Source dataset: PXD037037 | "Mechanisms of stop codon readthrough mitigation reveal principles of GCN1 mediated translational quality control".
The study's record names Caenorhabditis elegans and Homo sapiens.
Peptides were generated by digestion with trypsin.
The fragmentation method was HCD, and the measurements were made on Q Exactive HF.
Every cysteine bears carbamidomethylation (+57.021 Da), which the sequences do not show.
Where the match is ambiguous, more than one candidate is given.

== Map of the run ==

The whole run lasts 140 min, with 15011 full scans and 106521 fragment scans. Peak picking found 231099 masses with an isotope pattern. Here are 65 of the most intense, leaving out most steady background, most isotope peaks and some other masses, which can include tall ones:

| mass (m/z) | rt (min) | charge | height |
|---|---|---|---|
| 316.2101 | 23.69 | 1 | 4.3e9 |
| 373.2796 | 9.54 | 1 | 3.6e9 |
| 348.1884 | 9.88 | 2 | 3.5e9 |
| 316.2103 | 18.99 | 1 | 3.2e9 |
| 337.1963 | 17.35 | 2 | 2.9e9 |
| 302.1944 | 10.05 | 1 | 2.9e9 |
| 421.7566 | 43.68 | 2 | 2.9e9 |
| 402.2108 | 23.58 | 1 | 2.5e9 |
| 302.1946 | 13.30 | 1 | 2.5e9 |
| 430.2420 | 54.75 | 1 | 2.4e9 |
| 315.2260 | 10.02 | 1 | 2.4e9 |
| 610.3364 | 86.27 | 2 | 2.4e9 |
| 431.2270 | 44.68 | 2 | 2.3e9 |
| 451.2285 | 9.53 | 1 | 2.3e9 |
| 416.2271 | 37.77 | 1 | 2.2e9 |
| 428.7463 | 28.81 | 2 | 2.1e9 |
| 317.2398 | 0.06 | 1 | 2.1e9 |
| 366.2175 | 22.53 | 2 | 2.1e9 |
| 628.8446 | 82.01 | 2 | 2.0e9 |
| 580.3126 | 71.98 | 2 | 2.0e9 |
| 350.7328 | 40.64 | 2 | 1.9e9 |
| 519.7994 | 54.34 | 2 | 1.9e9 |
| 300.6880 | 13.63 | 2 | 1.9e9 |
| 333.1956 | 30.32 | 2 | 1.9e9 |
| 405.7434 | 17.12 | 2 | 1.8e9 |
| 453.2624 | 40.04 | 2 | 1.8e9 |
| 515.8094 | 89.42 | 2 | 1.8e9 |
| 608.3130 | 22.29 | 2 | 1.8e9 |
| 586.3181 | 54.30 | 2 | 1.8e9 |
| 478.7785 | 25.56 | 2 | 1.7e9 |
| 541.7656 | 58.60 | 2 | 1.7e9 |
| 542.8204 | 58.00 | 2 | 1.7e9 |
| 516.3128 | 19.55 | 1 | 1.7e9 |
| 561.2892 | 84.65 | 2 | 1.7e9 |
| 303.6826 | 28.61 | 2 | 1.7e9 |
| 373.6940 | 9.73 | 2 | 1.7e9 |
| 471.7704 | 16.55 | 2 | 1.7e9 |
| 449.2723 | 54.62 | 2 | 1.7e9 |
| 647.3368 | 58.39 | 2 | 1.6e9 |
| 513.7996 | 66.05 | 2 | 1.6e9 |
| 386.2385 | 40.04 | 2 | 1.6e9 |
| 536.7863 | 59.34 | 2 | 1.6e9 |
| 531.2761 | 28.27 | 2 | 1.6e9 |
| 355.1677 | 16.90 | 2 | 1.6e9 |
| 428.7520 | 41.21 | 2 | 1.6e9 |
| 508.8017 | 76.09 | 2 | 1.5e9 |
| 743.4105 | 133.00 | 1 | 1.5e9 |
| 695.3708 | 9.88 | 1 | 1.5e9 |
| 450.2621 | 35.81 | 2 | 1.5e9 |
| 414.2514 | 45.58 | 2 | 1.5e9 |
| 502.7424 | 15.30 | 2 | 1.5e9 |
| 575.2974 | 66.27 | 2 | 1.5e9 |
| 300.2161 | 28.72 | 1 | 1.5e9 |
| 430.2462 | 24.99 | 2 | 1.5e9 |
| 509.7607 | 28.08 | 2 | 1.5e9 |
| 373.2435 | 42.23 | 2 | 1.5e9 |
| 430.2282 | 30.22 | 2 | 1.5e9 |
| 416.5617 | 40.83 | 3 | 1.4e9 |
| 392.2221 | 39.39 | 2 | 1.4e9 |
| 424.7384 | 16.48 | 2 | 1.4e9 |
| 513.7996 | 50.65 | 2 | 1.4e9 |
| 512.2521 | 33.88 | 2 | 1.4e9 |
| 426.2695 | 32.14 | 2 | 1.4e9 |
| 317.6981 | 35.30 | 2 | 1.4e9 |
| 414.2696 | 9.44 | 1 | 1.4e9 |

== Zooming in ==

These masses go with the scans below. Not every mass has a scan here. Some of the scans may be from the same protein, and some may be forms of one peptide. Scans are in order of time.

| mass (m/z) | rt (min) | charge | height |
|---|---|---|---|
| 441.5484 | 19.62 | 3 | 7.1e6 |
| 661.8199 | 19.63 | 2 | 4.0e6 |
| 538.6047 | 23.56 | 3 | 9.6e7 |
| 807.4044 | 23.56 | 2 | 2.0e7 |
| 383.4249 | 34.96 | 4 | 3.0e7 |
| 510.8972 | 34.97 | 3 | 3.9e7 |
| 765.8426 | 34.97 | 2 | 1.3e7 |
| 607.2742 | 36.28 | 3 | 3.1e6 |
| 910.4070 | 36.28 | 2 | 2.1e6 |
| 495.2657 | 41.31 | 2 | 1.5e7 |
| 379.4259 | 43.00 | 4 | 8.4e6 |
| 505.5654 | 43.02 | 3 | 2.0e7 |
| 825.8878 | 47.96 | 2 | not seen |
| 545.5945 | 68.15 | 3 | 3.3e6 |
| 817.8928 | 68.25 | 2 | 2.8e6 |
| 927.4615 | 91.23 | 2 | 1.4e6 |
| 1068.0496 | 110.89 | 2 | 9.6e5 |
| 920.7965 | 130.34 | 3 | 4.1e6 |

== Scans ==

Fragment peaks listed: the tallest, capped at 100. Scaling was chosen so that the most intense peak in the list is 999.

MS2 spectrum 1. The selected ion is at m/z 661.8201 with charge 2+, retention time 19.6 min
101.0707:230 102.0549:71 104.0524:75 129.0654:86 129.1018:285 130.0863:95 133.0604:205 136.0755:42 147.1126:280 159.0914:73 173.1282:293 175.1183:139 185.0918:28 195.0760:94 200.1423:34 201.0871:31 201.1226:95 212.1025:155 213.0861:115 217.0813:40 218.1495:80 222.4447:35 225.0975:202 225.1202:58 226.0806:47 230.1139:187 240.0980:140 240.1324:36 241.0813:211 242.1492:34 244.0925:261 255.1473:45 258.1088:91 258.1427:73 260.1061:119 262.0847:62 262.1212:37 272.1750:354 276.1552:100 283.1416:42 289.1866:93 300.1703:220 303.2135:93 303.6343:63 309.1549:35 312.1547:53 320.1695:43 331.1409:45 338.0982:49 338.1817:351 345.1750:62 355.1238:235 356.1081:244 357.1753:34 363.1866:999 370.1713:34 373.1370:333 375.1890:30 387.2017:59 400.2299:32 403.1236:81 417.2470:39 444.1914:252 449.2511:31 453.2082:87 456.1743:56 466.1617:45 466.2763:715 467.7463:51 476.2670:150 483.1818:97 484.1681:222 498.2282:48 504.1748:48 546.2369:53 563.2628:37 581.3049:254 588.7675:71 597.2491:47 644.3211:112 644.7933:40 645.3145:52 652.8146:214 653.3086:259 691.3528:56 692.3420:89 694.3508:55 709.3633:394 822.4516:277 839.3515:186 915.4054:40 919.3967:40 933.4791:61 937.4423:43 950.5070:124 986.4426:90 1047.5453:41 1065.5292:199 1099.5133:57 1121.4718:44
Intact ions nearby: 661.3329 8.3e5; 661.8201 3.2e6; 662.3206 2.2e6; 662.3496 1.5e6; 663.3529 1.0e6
What each peak is:
147.1126: y1
303.2135: y2
466.2763: y3
581.3049: y4
709.3633: y5
822.4516: y6
950.5070: y7
1065.5292: y8
258.1088: b2
373.1370: b3
588.7675: b9²⁺
129.1018: y1-H2O
130.0863: y1-NH3
449.2511: y3-NH3
691.3528: y5-H2O
692.3420: y5-NH3
933.4791: y7-NH3
240.0980: b2-H2O
241.0813: b2-NH3
355.1238: b3-H2O
356.1081: b3-NH3
483.1818: b4-H2O
484.1681: b4-NH3
597.2491: b5-NH3
839.3515: b7-H2O
101.0707: a1
230.1139: a2
652.8146: p-H2O²⁺
653.3086: p-NH3²⁺
242.1492: QL internal
244.0925: DQ internal
320.1695: YR internal
357.1753: DQL internal
102.0549: immonium E
136.0755: immonium Y
Match: QEDQLQDYRK
Estimated confidence: 99%

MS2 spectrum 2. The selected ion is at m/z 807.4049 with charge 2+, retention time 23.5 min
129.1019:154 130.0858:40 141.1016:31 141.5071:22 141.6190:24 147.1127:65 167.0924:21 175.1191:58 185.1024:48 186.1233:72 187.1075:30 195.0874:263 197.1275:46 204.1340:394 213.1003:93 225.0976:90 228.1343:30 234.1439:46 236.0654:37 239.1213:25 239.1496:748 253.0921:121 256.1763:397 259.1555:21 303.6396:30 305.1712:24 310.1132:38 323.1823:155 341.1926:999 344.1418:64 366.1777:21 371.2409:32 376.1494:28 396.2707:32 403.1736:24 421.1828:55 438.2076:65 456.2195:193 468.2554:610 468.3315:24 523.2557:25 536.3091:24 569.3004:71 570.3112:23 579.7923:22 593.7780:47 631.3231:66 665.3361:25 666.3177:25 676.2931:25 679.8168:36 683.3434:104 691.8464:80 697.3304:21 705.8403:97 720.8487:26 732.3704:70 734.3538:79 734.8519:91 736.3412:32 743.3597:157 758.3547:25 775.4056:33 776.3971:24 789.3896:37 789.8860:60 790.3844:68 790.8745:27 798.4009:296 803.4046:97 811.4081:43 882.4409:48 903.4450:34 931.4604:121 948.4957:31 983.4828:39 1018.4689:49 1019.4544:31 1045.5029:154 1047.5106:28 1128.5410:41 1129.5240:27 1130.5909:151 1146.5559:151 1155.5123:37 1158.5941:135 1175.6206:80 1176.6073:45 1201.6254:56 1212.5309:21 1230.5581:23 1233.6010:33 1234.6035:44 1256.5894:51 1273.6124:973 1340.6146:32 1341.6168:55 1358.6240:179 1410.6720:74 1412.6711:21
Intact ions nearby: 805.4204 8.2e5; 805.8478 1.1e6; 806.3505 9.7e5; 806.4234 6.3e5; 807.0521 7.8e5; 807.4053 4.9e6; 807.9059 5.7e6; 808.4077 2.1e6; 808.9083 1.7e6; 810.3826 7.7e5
What each peak is:
147.1127: y1
204.1340: y2
341.1926: y3
456.2195: y4
569.3004: y5
683.3434: y6
811.4081: y7
882.4409: y8
983.4828: y9
1146.5559: y10
1358.6240: y12
679.8168: y12²⁺
256.1763: b2
468.2554: b4
631.3231: b5
732.3704: b6
803.4046: b7
931.4604: b8
1045.5029: b9
523.2557: b9²⁺
1158.5941: b10
579.7923: b10²⁺
1273.6124: b11
1410.6720: b12
705.8403: b12²⁺
734.3538: b13²⁺
129.1019: y1-H2O
130.0858: y1-NH3
186.1233: y2-H2O
187.1075: y2-NH3
323.1823: y3-H2O
438.2076: y4-H2O
665.3361: y6-H2O
666.3177: y6-NH3
1128.5410: y10-H2O
1129.5240: y10-NH3
1340.6146: y12-H2O
1341.6168: y12-NH3
239.1496: b2-NH3
1256.5894: b11-NH3
697.3304: b12-NH3²⁺
775.4056: a7
1130.5909: a10
798.4009: p-H2O²⁺
167.0924: HG-CO internal
195.0874: HG internal
225.0976: DH-CO internal
228.1343: NL internal
253.0921: DH internal
310.1132: DHG internal
366.1777: LDH internal
376.1494: PDY internal
676.2931: PDYTAQ internal
734.8519: b13²⁺ 13C
Match: VRPDYTAQNLDHGK
Estimated confidence: 99%

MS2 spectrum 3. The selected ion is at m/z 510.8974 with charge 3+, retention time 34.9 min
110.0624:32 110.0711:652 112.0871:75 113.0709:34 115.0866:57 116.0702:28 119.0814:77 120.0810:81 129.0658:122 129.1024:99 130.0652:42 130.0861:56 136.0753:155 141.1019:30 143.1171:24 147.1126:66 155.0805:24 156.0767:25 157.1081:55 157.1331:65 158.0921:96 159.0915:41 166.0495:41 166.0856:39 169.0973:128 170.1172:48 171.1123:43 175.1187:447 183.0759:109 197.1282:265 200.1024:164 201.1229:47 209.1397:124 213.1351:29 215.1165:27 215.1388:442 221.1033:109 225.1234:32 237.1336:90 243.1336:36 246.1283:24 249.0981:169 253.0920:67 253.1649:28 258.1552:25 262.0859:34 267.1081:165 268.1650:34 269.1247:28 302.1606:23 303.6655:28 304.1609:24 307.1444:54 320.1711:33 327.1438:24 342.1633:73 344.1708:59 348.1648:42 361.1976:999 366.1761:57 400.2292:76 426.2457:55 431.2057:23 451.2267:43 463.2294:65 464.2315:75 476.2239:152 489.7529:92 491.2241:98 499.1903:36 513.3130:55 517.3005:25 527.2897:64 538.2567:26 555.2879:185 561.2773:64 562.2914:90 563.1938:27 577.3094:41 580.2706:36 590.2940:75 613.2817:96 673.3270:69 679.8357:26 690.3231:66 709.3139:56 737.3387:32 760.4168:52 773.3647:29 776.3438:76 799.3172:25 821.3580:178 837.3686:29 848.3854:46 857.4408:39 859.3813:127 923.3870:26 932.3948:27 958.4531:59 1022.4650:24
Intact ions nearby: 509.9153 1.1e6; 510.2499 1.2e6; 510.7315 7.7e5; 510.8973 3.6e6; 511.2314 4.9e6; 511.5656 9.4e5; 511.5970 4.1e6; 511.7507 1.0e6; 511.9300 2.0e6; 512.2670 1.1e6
What each peak is:
175.1187: y1
361.1976: y2
476.2239: y3
613.2817: y4
307.1444: y4²⁺
776.3438: y5
923.3870: y6
243.1336: b2
157.1081: y1-H2O
158.0921: y1-NH3
344.1708: y2-NH3
859.3813: y6-CH4SO
958.4531: y7-CH4SO
225.1234: b2-H2O
491.2241: b4-H2O
590.2940: b5-H2O
215.1388: a2
209.1397: HV-CO internal
237.1336: HV internal
249.0981: EH-H2O internal
253.0920: HD internal
267.1081: EH internal
348.1648: EHV-H2O internal
366.1761: EHV internal
563.1938: M(ox)YHD internal
110.0711: immonium H
112.0871: immonium R-NH3
136.0753: immonium Y
159.0915: immonium W
Match: EIEHVM(ox)YHDWR
Estimated confidence: 99%

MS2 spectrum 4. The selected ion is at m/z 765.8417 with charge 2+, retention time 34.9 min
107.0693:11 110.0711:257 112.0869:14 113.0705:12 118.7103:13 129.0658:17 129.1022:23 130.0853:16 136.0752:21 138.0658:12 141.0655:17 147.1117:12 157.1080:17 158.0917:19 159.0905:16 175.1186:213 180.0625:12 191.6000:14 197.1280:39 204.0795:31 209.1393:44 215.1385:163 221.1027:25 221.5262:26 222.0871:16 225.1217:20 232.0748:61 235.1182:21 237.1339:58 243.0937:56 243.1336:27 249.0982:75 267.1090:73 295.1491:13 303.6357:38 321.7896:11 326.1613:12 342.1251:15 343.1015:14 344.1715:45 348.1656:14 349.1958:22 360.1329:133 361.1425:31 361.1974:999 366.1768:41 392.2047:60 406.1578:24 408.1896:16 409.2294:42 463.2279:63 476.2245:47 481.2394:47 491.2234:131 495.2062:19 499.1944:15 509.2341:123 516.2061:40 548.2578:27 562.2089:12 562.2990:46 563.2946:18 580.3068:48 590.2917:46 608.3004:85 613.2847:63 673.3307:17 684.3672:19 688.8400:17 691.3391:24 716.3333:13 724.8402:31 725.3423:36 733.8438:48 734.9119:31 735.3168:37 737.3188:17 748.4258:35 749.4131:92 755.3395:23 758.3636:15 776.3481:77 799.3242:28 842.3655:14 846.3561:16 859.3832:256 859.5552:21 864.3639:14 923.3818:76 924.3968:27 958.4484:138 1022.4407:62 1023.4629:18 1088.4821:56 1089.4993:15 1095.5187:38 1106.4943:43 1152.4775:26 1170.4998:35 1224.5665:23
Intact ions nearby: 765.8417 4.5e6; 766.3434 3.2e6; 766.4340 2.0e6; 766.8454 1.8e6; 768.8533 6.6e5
Same neutral mass as scan 3, at another charge and at about the same time. The peaks in common include that scan's b2, y1, y2, y3, y4, y5 and y6.
What each peak is:
175.1186: y1
361.1974: y2
476.2245: y3
613.2847: y4
776.3481: y5
923.3818: y6
1022.4407: y7
243.1336: b2
509.2341: b4
608.3004: b5
755.3395: b6
157.1080: y1-H2O
158.0917: y1-NH3
344.1715: y2-NH3
859.3832: y6-CH4SO
958.4484: y7-CH4SO
225.1217: b2-H2O
491.2234: b4-H2O
590.2917: b5-H2O
691.3391: b6-CH4SO
1106.4943: b9-CH4SO
1152.4775: b9-H2O
215.1385: a2
481.2394: a4
580.3068: a5
733.8438: p-CH4SO²⁺
209.1393: HV-CO internal
237.1339: HV internal
249.0982: EH-H2O internal
267.1090: EH internal
348.1656: EHV-H2O internal
366.1768: EHV internal
110.0711: immonium H
112.0869: immonium R-NH3
136.0752: immonium Y
159.0905: immonium W
Match: EIEHVM(ox)YHDWR
Estimated confidence: 99%

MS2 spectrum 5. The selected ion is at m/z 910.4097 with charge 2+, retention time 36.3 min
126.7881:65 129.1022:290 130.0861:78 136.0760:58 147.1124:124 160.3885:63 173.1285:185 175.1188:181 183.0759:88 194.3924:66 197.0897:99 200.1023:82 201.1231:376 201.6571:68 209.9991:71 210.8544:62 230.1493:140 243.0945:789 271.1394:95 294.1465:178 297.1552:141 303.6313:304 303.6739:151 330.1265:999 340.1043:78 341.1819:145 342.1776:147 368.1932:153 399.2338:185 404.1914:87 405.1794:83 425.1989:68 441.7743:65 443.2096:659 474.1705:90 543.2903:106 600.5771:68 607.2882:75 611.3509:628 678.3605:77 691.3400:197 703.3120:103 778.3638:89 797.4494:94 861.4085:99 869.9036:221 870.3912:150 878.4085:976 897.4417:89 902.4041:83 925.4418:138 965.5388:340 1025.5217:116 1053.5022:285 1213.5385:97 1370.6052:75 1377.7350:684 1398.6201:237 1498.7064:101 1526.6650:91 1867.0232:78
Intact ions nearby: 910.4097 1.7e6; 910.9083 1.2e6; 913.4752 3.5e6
What each peak is:
147.1124: y1
294.1465: y2
607.2882: y5
399.2338: b3
691.3400: b5
778.3638: b6
925.4418: b7
1053.5022: b8
1213.5385: b9
1398.6201: b11
1526.6650: b12
129.1022: y1-H2O
130.0861: y1-NH3
230.1493: y2-CH4SO
405.1794: y3-NH3
543.2903: y5-CH4SO
897.4417: a7
1370.6052: a11
878.4085: p-CH4SO²⁺
136.0760: immonium Y
Match: RLEYESFQCGQQM(ox)K
Estimated confidence: 99%

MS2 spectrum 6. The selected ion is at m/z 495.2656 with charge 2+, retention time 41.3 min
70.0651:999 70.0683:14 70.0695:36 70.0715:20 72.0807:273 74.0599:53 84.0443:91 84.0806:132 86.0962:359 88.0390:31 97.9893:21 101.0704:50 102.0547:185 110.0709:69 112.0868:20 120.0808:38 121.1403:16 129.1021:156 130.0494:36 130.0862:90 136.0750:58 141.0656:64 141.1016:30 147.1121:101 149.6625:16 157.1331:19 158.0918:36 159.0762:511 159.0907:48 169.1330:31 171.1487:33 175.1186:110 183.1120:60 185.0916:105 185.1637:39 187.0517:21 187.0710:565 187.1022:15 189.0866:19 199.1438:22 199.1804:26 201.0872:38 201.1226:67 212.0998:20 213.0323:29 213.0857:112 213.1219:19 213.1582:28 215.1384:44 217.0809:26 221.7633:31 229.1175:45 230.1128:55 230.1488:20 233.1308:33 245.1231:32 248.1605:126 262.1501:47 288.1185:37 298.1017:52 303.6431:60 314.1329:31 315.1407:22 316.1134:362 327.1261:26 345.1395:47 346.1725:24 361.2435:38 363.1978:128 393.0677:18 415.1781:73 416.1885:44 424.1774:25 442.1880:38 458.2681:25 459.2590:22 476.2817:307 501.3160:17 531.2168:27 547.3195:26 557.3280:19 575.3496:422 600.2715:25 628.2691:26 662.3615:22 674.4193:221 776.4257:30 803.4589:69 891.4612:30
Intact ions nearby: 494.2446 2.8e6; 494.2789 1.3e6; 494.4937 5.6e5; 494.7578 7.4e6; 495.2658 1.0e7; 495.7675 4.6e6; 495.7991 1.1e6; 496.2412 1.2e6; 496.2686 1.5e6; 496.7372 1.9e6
What each peak is:
175.1186: y1
262.1501: y2
363.1978: y3
476.2817: y4
575.3496: y5
674.4193: y6
803.4589: y7
187.0710: b2
316.1134: b3
415.1781: b4
158.0918: y1-NH3
245.1231: y2-NH3
346.1725: y3-NH3
458.2681: y4-H2O
459.2590: y4-NH3
298.1017: b3-H2O
88.0390: a1
159.0762: a2
288.1185: a3
171.1487: VV-CO internal
185.1637: VL-CO internal
189.0866: TS internal
199.1438: VV internal
201.0872: AE internal
201.1226: EV-CO internal
213.1582: VL internal
215.1384: LT internal
229.1175: EV internal
72.0807: immonium V
74.0599: immonium T
84.0443: immonium E-H2O
86.0962: immonium L/I
102.0547: immonium E
112.0868: immonium R-NH3
Match: DAEVVLTSR
Estimated confidence: 99%

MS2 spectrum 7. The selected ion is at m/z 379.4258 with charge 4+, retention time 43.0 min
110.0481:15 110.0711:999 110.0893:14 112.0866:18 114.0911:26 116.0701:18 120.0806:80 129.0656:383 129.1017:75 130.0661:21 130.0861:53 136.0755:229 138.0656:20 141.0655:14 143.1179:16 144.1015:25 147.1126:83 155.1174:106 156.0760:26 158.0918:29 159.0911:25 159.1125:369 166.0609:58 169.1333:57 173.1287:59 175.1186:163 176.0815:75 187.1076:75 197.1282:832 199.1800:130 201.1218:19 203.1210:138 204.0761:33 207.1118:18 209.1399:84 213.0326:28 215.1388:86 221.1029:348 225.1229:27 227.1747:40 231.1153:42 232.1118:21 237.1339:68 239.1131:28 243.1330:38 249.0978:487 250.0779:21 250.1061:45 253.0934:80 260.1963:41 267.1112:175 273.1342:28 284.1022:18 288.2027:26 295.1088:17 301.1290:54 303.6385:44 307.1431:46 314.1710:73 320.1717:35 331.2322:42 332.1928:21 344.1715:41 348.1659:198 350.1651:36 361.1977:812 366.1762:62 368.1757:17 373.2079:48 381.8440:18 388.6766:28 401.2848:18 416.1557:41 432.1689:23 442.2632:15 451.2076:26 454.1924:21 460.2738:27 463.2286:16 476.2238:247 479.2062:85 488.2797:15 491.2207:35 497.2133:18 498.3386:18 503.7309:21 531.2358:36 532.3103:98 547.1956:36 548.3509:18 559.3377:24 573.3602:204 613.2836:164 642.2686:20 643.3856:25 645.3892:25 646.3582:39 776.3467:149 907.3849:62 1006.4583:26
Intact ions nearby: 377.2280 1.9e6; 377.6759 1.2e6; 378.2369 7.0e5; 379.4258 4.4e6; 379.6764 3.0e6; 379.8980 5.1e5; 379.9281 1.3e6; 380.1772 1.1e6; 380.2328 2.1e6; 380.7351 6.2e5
Relative to scan 4, this peptide measures about 15.99 Da lighter. Recurring here: that scan's b2, y1, y2, y3, y4 and y5. Shifted by that mass: scan 4's y6 to 907.3849, y7 to 1006.4583.
What each peak is:
175.1186: y1
361.1977: y2
476.2238: y3
613.2836: y4
307.1431: y4²⁺
776.3467: y5
388.6766: y5²⁺
907.3849: y6
454.1924: y6²⁺
1006.4583: y7
503.7309: y7²⁺
381.8440: y8³⁺
243.1330: b2
158.0918: y1-NH3
344.1715: y2-NH3
225.1229: b2-H2O
491.2207: b4-H2O
215.1388: a2
348.1659: EHV-H2O internal
366.1762: EHV internal
368.1757: HVM internal
416.1557: YHD internal
432.1689: MYH internal
497.2133: EHVM internal
531.2358: HVMY internal
547.1956: MYHD internal
110.0711: immonium H
112.0866: immonium R-NH3
136.0755: immonium Y
159.0911: immonium W
Match: EIEHVMYHDWR
Estimated confidence: 99%

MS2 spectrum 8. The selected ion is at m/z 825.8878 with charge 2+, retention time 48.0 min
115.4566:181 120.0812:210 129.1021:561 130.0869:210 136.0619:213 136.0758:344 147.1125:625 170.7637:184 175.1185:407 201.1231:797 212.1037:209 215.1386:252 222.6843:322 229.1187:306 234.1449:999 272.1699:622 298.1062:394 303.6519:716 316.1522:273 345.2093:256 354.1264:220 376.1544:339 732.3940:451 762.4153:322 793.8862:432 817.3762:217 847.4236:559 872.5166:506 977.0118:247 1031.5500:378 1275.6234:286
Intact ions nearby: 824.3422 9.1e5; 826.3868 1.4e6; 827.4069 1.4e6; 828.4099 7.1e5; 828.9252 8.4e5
What each peak is:
147.1125: y1
234.1449: y2
732.3940: y6
847.4236: y7
1031.5500: y9
1275.6234: y11
229.1187: b2
376.1544: b3
129.1021: y1-H2O
130.0869: y1-NH3
201.1231: a2
793.8862: p-CH4SO²⁺
817.3762: p-NH3²⁺
316.1522: LDS internal
Match: DIM(ox)EDAIDNRLDSK
Estimated confidence: 99%

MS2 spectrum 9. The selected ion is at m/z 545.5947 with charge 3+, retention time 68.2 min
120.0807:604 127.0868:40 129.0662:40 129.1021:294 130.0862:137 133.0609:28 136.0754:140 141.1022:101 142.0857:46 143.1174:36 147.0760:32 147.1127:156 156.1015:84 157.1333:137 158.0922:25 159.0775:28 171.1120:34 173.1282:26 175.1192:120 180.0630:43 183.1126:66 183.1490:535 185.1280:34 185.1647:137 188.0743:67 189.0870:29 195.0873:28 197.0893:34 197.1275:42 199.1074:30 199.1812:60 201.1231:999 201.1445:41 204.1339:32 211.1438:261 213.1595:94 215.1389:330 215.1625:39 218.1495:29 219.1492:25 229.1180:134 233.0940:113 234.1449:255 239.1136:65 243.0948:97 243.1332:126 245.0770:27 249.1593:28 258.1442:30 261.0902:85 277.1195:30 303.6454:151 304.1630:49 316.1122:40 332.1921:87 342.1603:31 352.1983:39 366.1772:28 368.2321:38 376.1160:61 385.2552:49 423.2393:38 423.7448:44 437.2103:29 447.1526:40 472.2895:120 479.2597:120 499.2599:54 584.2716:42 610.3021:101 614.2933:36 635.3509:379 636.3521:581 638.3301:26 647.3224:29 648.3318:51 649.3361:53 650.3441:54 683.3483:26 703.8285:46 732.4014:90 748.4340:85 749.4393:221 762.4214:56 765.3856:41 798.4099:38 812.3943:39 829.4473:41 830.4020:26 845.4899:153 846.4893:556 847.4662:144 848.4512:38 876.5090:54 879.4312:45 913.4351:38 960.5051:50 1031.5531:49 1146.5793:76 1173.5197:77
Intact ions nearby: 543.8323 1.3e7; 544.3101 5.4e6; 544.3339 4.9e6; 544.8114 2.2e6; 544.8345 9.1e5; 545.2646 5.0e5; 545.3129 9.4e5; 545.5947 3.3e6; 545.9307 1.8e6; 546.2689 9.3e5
Relative to scan 8, this peptide measures about 16.00 Da lighter. Shared peaks include scan 8's b2, y1, y2, y6 and y9.
What each peak is:
147.1127: y1
234.1449: y2
732.4014: y6
960.5051: y8
1031.5531: y9
1146.5793: y10
703.8285: y12²⁺
229.1180: b2
1173.5197: b10
129.1021: y1-H2O
130.0862: y1-NH3
830.4020: y7-NH3
201.1231: a2
316.1122: EDA internal
376.1160: MED internal
447.1526: MEDA internal
499.2599: IDNR internal
Match: DIMEDAIDNRLDSK
Estimated confidence: 98%

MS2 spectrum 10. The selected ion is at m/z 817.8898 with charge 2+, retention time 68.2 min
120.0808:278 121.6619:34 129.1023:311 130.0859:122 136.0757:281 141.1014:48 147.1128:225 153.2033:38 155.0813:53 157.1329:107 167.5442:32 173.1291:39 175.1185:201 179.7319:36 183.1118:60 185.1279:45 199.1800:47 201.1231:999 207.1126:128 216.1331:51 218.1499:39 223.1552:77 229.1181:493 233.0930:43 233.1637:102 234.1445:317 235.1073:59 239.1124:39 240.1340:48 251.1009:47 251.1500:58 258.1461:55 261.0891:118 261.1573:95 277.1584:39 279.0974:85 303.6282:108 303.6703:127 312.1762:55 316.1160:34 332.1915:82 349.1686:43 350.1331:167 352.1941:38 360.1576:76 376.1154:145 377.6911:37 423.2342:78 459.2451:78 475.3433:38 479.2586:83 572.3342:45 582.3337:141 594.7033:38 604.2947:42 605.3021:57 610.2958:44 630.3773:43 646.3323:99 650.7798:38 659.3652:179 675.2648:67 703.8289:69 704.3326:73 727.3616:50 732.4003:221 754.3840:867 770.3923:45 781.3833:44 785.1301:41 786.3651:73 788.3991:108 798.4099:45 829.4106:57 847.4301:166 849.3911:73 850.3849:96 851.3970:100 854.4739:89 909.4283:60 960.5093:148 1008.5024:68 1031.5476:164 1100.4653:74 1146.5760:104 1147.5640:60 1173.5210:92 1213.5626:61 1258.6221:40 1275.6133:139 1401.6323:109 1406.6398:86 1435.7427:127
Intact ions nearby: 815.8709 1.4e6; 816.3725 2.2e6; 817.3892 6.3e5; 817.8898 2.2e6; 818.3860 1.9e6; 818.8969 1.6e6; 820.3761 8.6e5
The same neutral mass as scan 9, in a different charge state and at about the same time. Recurring here: scan 9's b10, y1, y2, y6, y8, y9, y10 and y12²⁺.
What each peak is:
147.1128: y1
234.1445: y2
349.1686: y3
732.4003: y6
847.4301: y7
960.5093: y8
1031.5476: y9
1146.5760: y10
1275.6133: y11
703.8289: y12²⁺
229.1181: b2
360.1576: b3
675.2648: b6
1173.5210: b10
1401.6323: b12
129.1023: y1-H2O
130.0859: y1-NH3
216.1331: y2-H2O
829.4106: y7-H2O
201.1231: a2
316.1160: EDA internal
376.1154: MED internal
704.3326: y12²⁺ 13C
Match: DIMEDAIDNRLDSK
Estimated confidence: 99%

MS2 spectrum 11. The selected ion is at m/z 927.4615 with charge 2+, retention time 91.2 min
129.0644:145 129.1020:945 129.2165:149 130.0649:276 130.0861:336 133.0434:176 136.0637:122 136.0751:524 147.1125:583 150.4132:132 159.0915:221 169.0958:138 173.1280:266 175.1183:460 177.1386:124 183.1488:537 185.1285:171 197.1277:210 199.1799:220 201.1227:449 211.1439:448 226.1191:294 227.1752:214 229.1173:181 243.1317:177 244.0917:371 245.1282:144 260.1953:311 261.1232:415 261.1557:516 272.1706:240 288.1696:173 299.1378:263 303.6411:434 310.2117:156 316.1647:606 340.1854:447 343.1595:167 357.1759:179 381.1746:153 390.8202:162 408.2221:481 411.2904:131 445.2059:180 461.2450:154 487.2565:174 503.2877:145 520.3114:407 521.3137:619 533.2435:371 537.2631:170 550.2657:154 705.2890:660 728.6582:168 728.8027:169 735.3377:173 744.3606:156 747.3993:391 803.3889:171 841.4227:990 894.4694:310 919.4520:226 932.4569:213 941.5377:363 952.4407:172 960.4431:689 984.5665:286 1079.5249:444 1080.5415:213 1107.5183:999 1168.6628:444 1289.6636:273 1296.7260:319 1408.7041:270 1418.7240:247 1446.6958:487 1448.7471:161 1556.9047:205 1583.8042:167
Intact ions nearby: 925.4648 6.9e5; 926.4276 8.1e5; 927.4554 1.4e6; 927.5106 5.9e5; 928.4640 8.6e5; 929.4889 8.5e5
What each peak is:
147.1125: y1
261.1557: y2
408.2221: y3
537.2631: y4
747.3993: y6
894.4694: y7
533.2435: b4
705.2890: b6
960.4431: b9
1107.5183: b10
1446.6958: b13
129.1020: y1-H2O
130.0861: y1-NH3
932.4569: a9
1079.5249: a10
340.1854: PLE internal
487.2565: FPLE internal
Match: NRFDGDVGVFPLEFNK
Estimated confidence: 99%

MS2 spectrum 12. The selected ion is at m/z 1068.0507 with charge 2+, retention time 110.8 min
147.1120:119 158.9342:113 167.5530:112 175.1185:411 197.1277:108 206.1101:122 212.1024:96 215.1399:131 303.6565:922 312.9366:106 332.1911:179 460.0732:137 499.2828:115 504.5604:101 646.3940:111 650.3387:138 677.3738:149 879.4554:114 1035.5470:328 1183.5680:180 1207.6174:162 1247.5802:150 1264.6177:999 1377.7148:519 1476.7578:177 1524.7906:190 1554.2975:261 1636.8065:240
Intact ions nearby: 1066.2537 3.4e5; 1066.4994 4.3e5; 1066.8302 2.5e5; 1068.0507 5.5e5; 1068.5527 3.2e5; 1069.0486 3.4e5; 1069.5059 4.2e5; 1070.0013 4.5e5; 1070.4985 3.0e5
What each peak is:
175.1185: y1
677.3738: y6
1035.5470: y10
1207.6174: y12
1264.6177: y13
1377.7148: y14
1476.7578: y15
1636.8065: y16
499.2828: b5
1247.5802: y13-NH3
197.1277: IT-H2O internal
215.1399: IT internal
Match: GITNLCVIGGDGSLTGANLFR
Estimated confidence: 70%
Could also be: GITNLCVIGGDGSLTGANIFR 20%
Leucine and isoleucine cannot be told apart here.

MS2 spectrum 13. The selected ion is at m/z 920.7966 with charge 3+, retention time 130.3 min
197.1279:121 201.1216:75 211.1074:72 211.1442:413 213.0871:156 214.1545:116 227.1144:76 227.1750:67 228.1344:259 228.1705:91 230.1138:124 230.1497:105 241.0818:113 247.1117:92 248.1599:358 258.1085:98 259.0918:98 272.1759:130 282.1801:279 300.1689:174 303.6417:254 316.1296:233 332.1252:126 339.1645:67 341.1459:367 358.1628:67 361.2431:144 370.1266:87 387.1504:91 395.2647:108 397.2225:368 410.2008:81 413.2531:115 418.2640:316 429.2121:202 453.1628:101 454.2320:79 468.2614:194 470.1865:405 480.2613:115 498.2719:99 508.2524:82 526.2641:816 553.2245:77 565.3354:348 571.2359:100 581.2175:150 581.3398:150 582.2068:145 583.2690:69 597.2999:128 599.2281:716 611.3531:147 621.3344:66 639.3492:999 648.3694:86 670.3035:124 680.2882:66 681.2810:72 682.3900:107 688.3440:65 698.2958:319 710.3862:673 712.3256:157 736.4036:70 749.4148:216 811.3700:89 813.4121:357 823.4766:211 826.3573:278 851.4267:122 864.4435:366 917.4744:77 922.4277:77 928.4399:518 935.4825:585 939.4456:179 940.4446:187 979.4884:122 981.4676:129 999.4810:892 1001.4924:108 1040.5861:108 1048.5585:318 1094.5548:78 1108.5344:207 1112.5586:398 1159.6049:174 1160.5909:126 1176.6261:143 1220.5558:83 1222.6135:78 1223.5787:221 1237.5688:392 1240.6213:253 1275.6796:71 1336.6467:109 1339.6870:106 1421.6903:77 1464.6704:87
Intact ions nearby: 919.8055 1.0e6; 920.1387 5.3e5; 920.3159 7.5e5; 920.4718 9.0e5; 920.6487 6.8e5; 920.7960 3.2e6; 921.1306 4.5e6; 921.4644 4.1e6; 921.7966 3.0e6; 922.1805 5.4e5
What each peak is:
248.1599: y2
361.2431: y3
418.2640: y4
565.3354: y5
813.4121: y7
928.4399: y8
999.4810: y9
1112.5586: y10
1240.6213: y11
1339.6870: y12
282.1801: b3
395.2647: b4
581.3398: b5
710.3862: b6
823.4766: b7
1421.6903: b12
230.1497: y2-H2O
201.1216: y4-NH3²⁺
648.3694: y6-CH4SO
749.4148: y7-CH4SO
864.4435: y8-CH4SO
935.4825: y9-CH4SO
981.4676: y9-H2O
1048.5585: y10-CH4SO
1094.5548: y10-H2O
1176.6261: y11-CH4SO
1222.6135: y11-H2O
1336.6467: y23-NH3²⁺
682.3900: a6
341.1459: PDQ internal
358.1628: EEV internal
387.1504: QEE internal
397.2225: PLW internal
429.2121: LWE internal
470.1865: PDQE internal
526.2641: PLWE internal
599.2281: PDQEE internal
639.3492: PLWEL internal
698.2958: PDQEEV internal
736.4036: PLWELP internal
Match: AIPLWELPDQEEVQLADTM(ox)FGLTK
Estimated confidence: 99%

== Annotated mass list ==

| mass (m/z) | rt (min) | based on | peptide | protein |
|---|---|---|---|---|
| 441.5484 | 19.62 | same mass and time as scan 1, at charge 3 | QEDQLQDYRK | GOLM2 |
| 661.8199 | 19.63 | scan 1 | QEDQLQDYRK | GOLM2 |
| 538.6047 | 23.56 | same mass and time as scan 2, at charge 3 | VRPDYTAQNLDHGK | MRPS34 |
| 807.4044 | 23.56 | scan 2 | VRPDYTAQNLDHGK | MRPS34 |
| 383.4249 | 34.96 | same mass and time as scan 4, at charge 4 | EIEHVM(ox)YHDWR | MRPS34 |
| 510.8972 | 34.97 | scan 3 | EIEHVM(ox)YHDWR | MRPS34 |
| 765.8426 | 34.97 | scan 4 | EIEHVM(ox)YHDWR | MRPS34 |
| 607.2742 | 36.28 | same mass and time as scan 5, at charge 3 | RLEYESFQCGQQM(ox)K | GOLM2 |
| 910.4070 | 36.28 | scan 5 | RLEYESFQCGQQM(ox)K | GOLM2 |
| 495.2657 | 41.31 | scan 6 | DAEVVLTSR | TWNK |
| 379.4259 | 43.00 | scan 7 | EIEHVMYHDWR | MRPS34 |
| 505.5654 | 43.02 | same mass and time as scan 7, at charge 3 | EIEHVMYHDWR | MRPS34 |
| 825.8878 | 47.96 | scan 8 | DIM(ox)EDAIDNRLDSK | STXBP3 |
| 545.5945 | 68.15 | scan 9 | DIMEDAIDNRLDSK | STXBP3 |
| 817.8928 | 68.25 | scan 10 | DIMEDAIDNRLDSK | STXBP3 |
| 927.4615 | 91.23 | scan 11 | NRFDGDVGVFPLEFNK | TWNK |
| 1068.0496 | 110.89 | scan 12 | GITNLCVIGGDGSLTGANLFR (I or L uncertain) | PFKP (or a close relative) |
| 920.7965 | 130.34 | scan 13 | AIPLWELPDQEEVQLADTM(ox)FGLTK | TWNK |

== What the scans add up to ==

- Scans 1 and 5: 2 peptides of Protein GOLM2 (GOLM2, Q6P4E1, Homo sapiens). These scans cover residues 140-149 and 157-170 of its 436 residues.
- Scans 2, 3, 4 and 7: 2 peptides of Small ribosomal subunit protein mS34 (MRPS34, P82930, Homo sapiens). These scans cover residues 100-113 and 130-140 of its 218 residues.
- Scans 6, 11 and 13: 3 peptides of Twinkle mtDNA helicase (TWNK, Q96RR1, Homo sapiens). These scans cover residues 161-184, 257-265 and 608-623 of its 684 residues.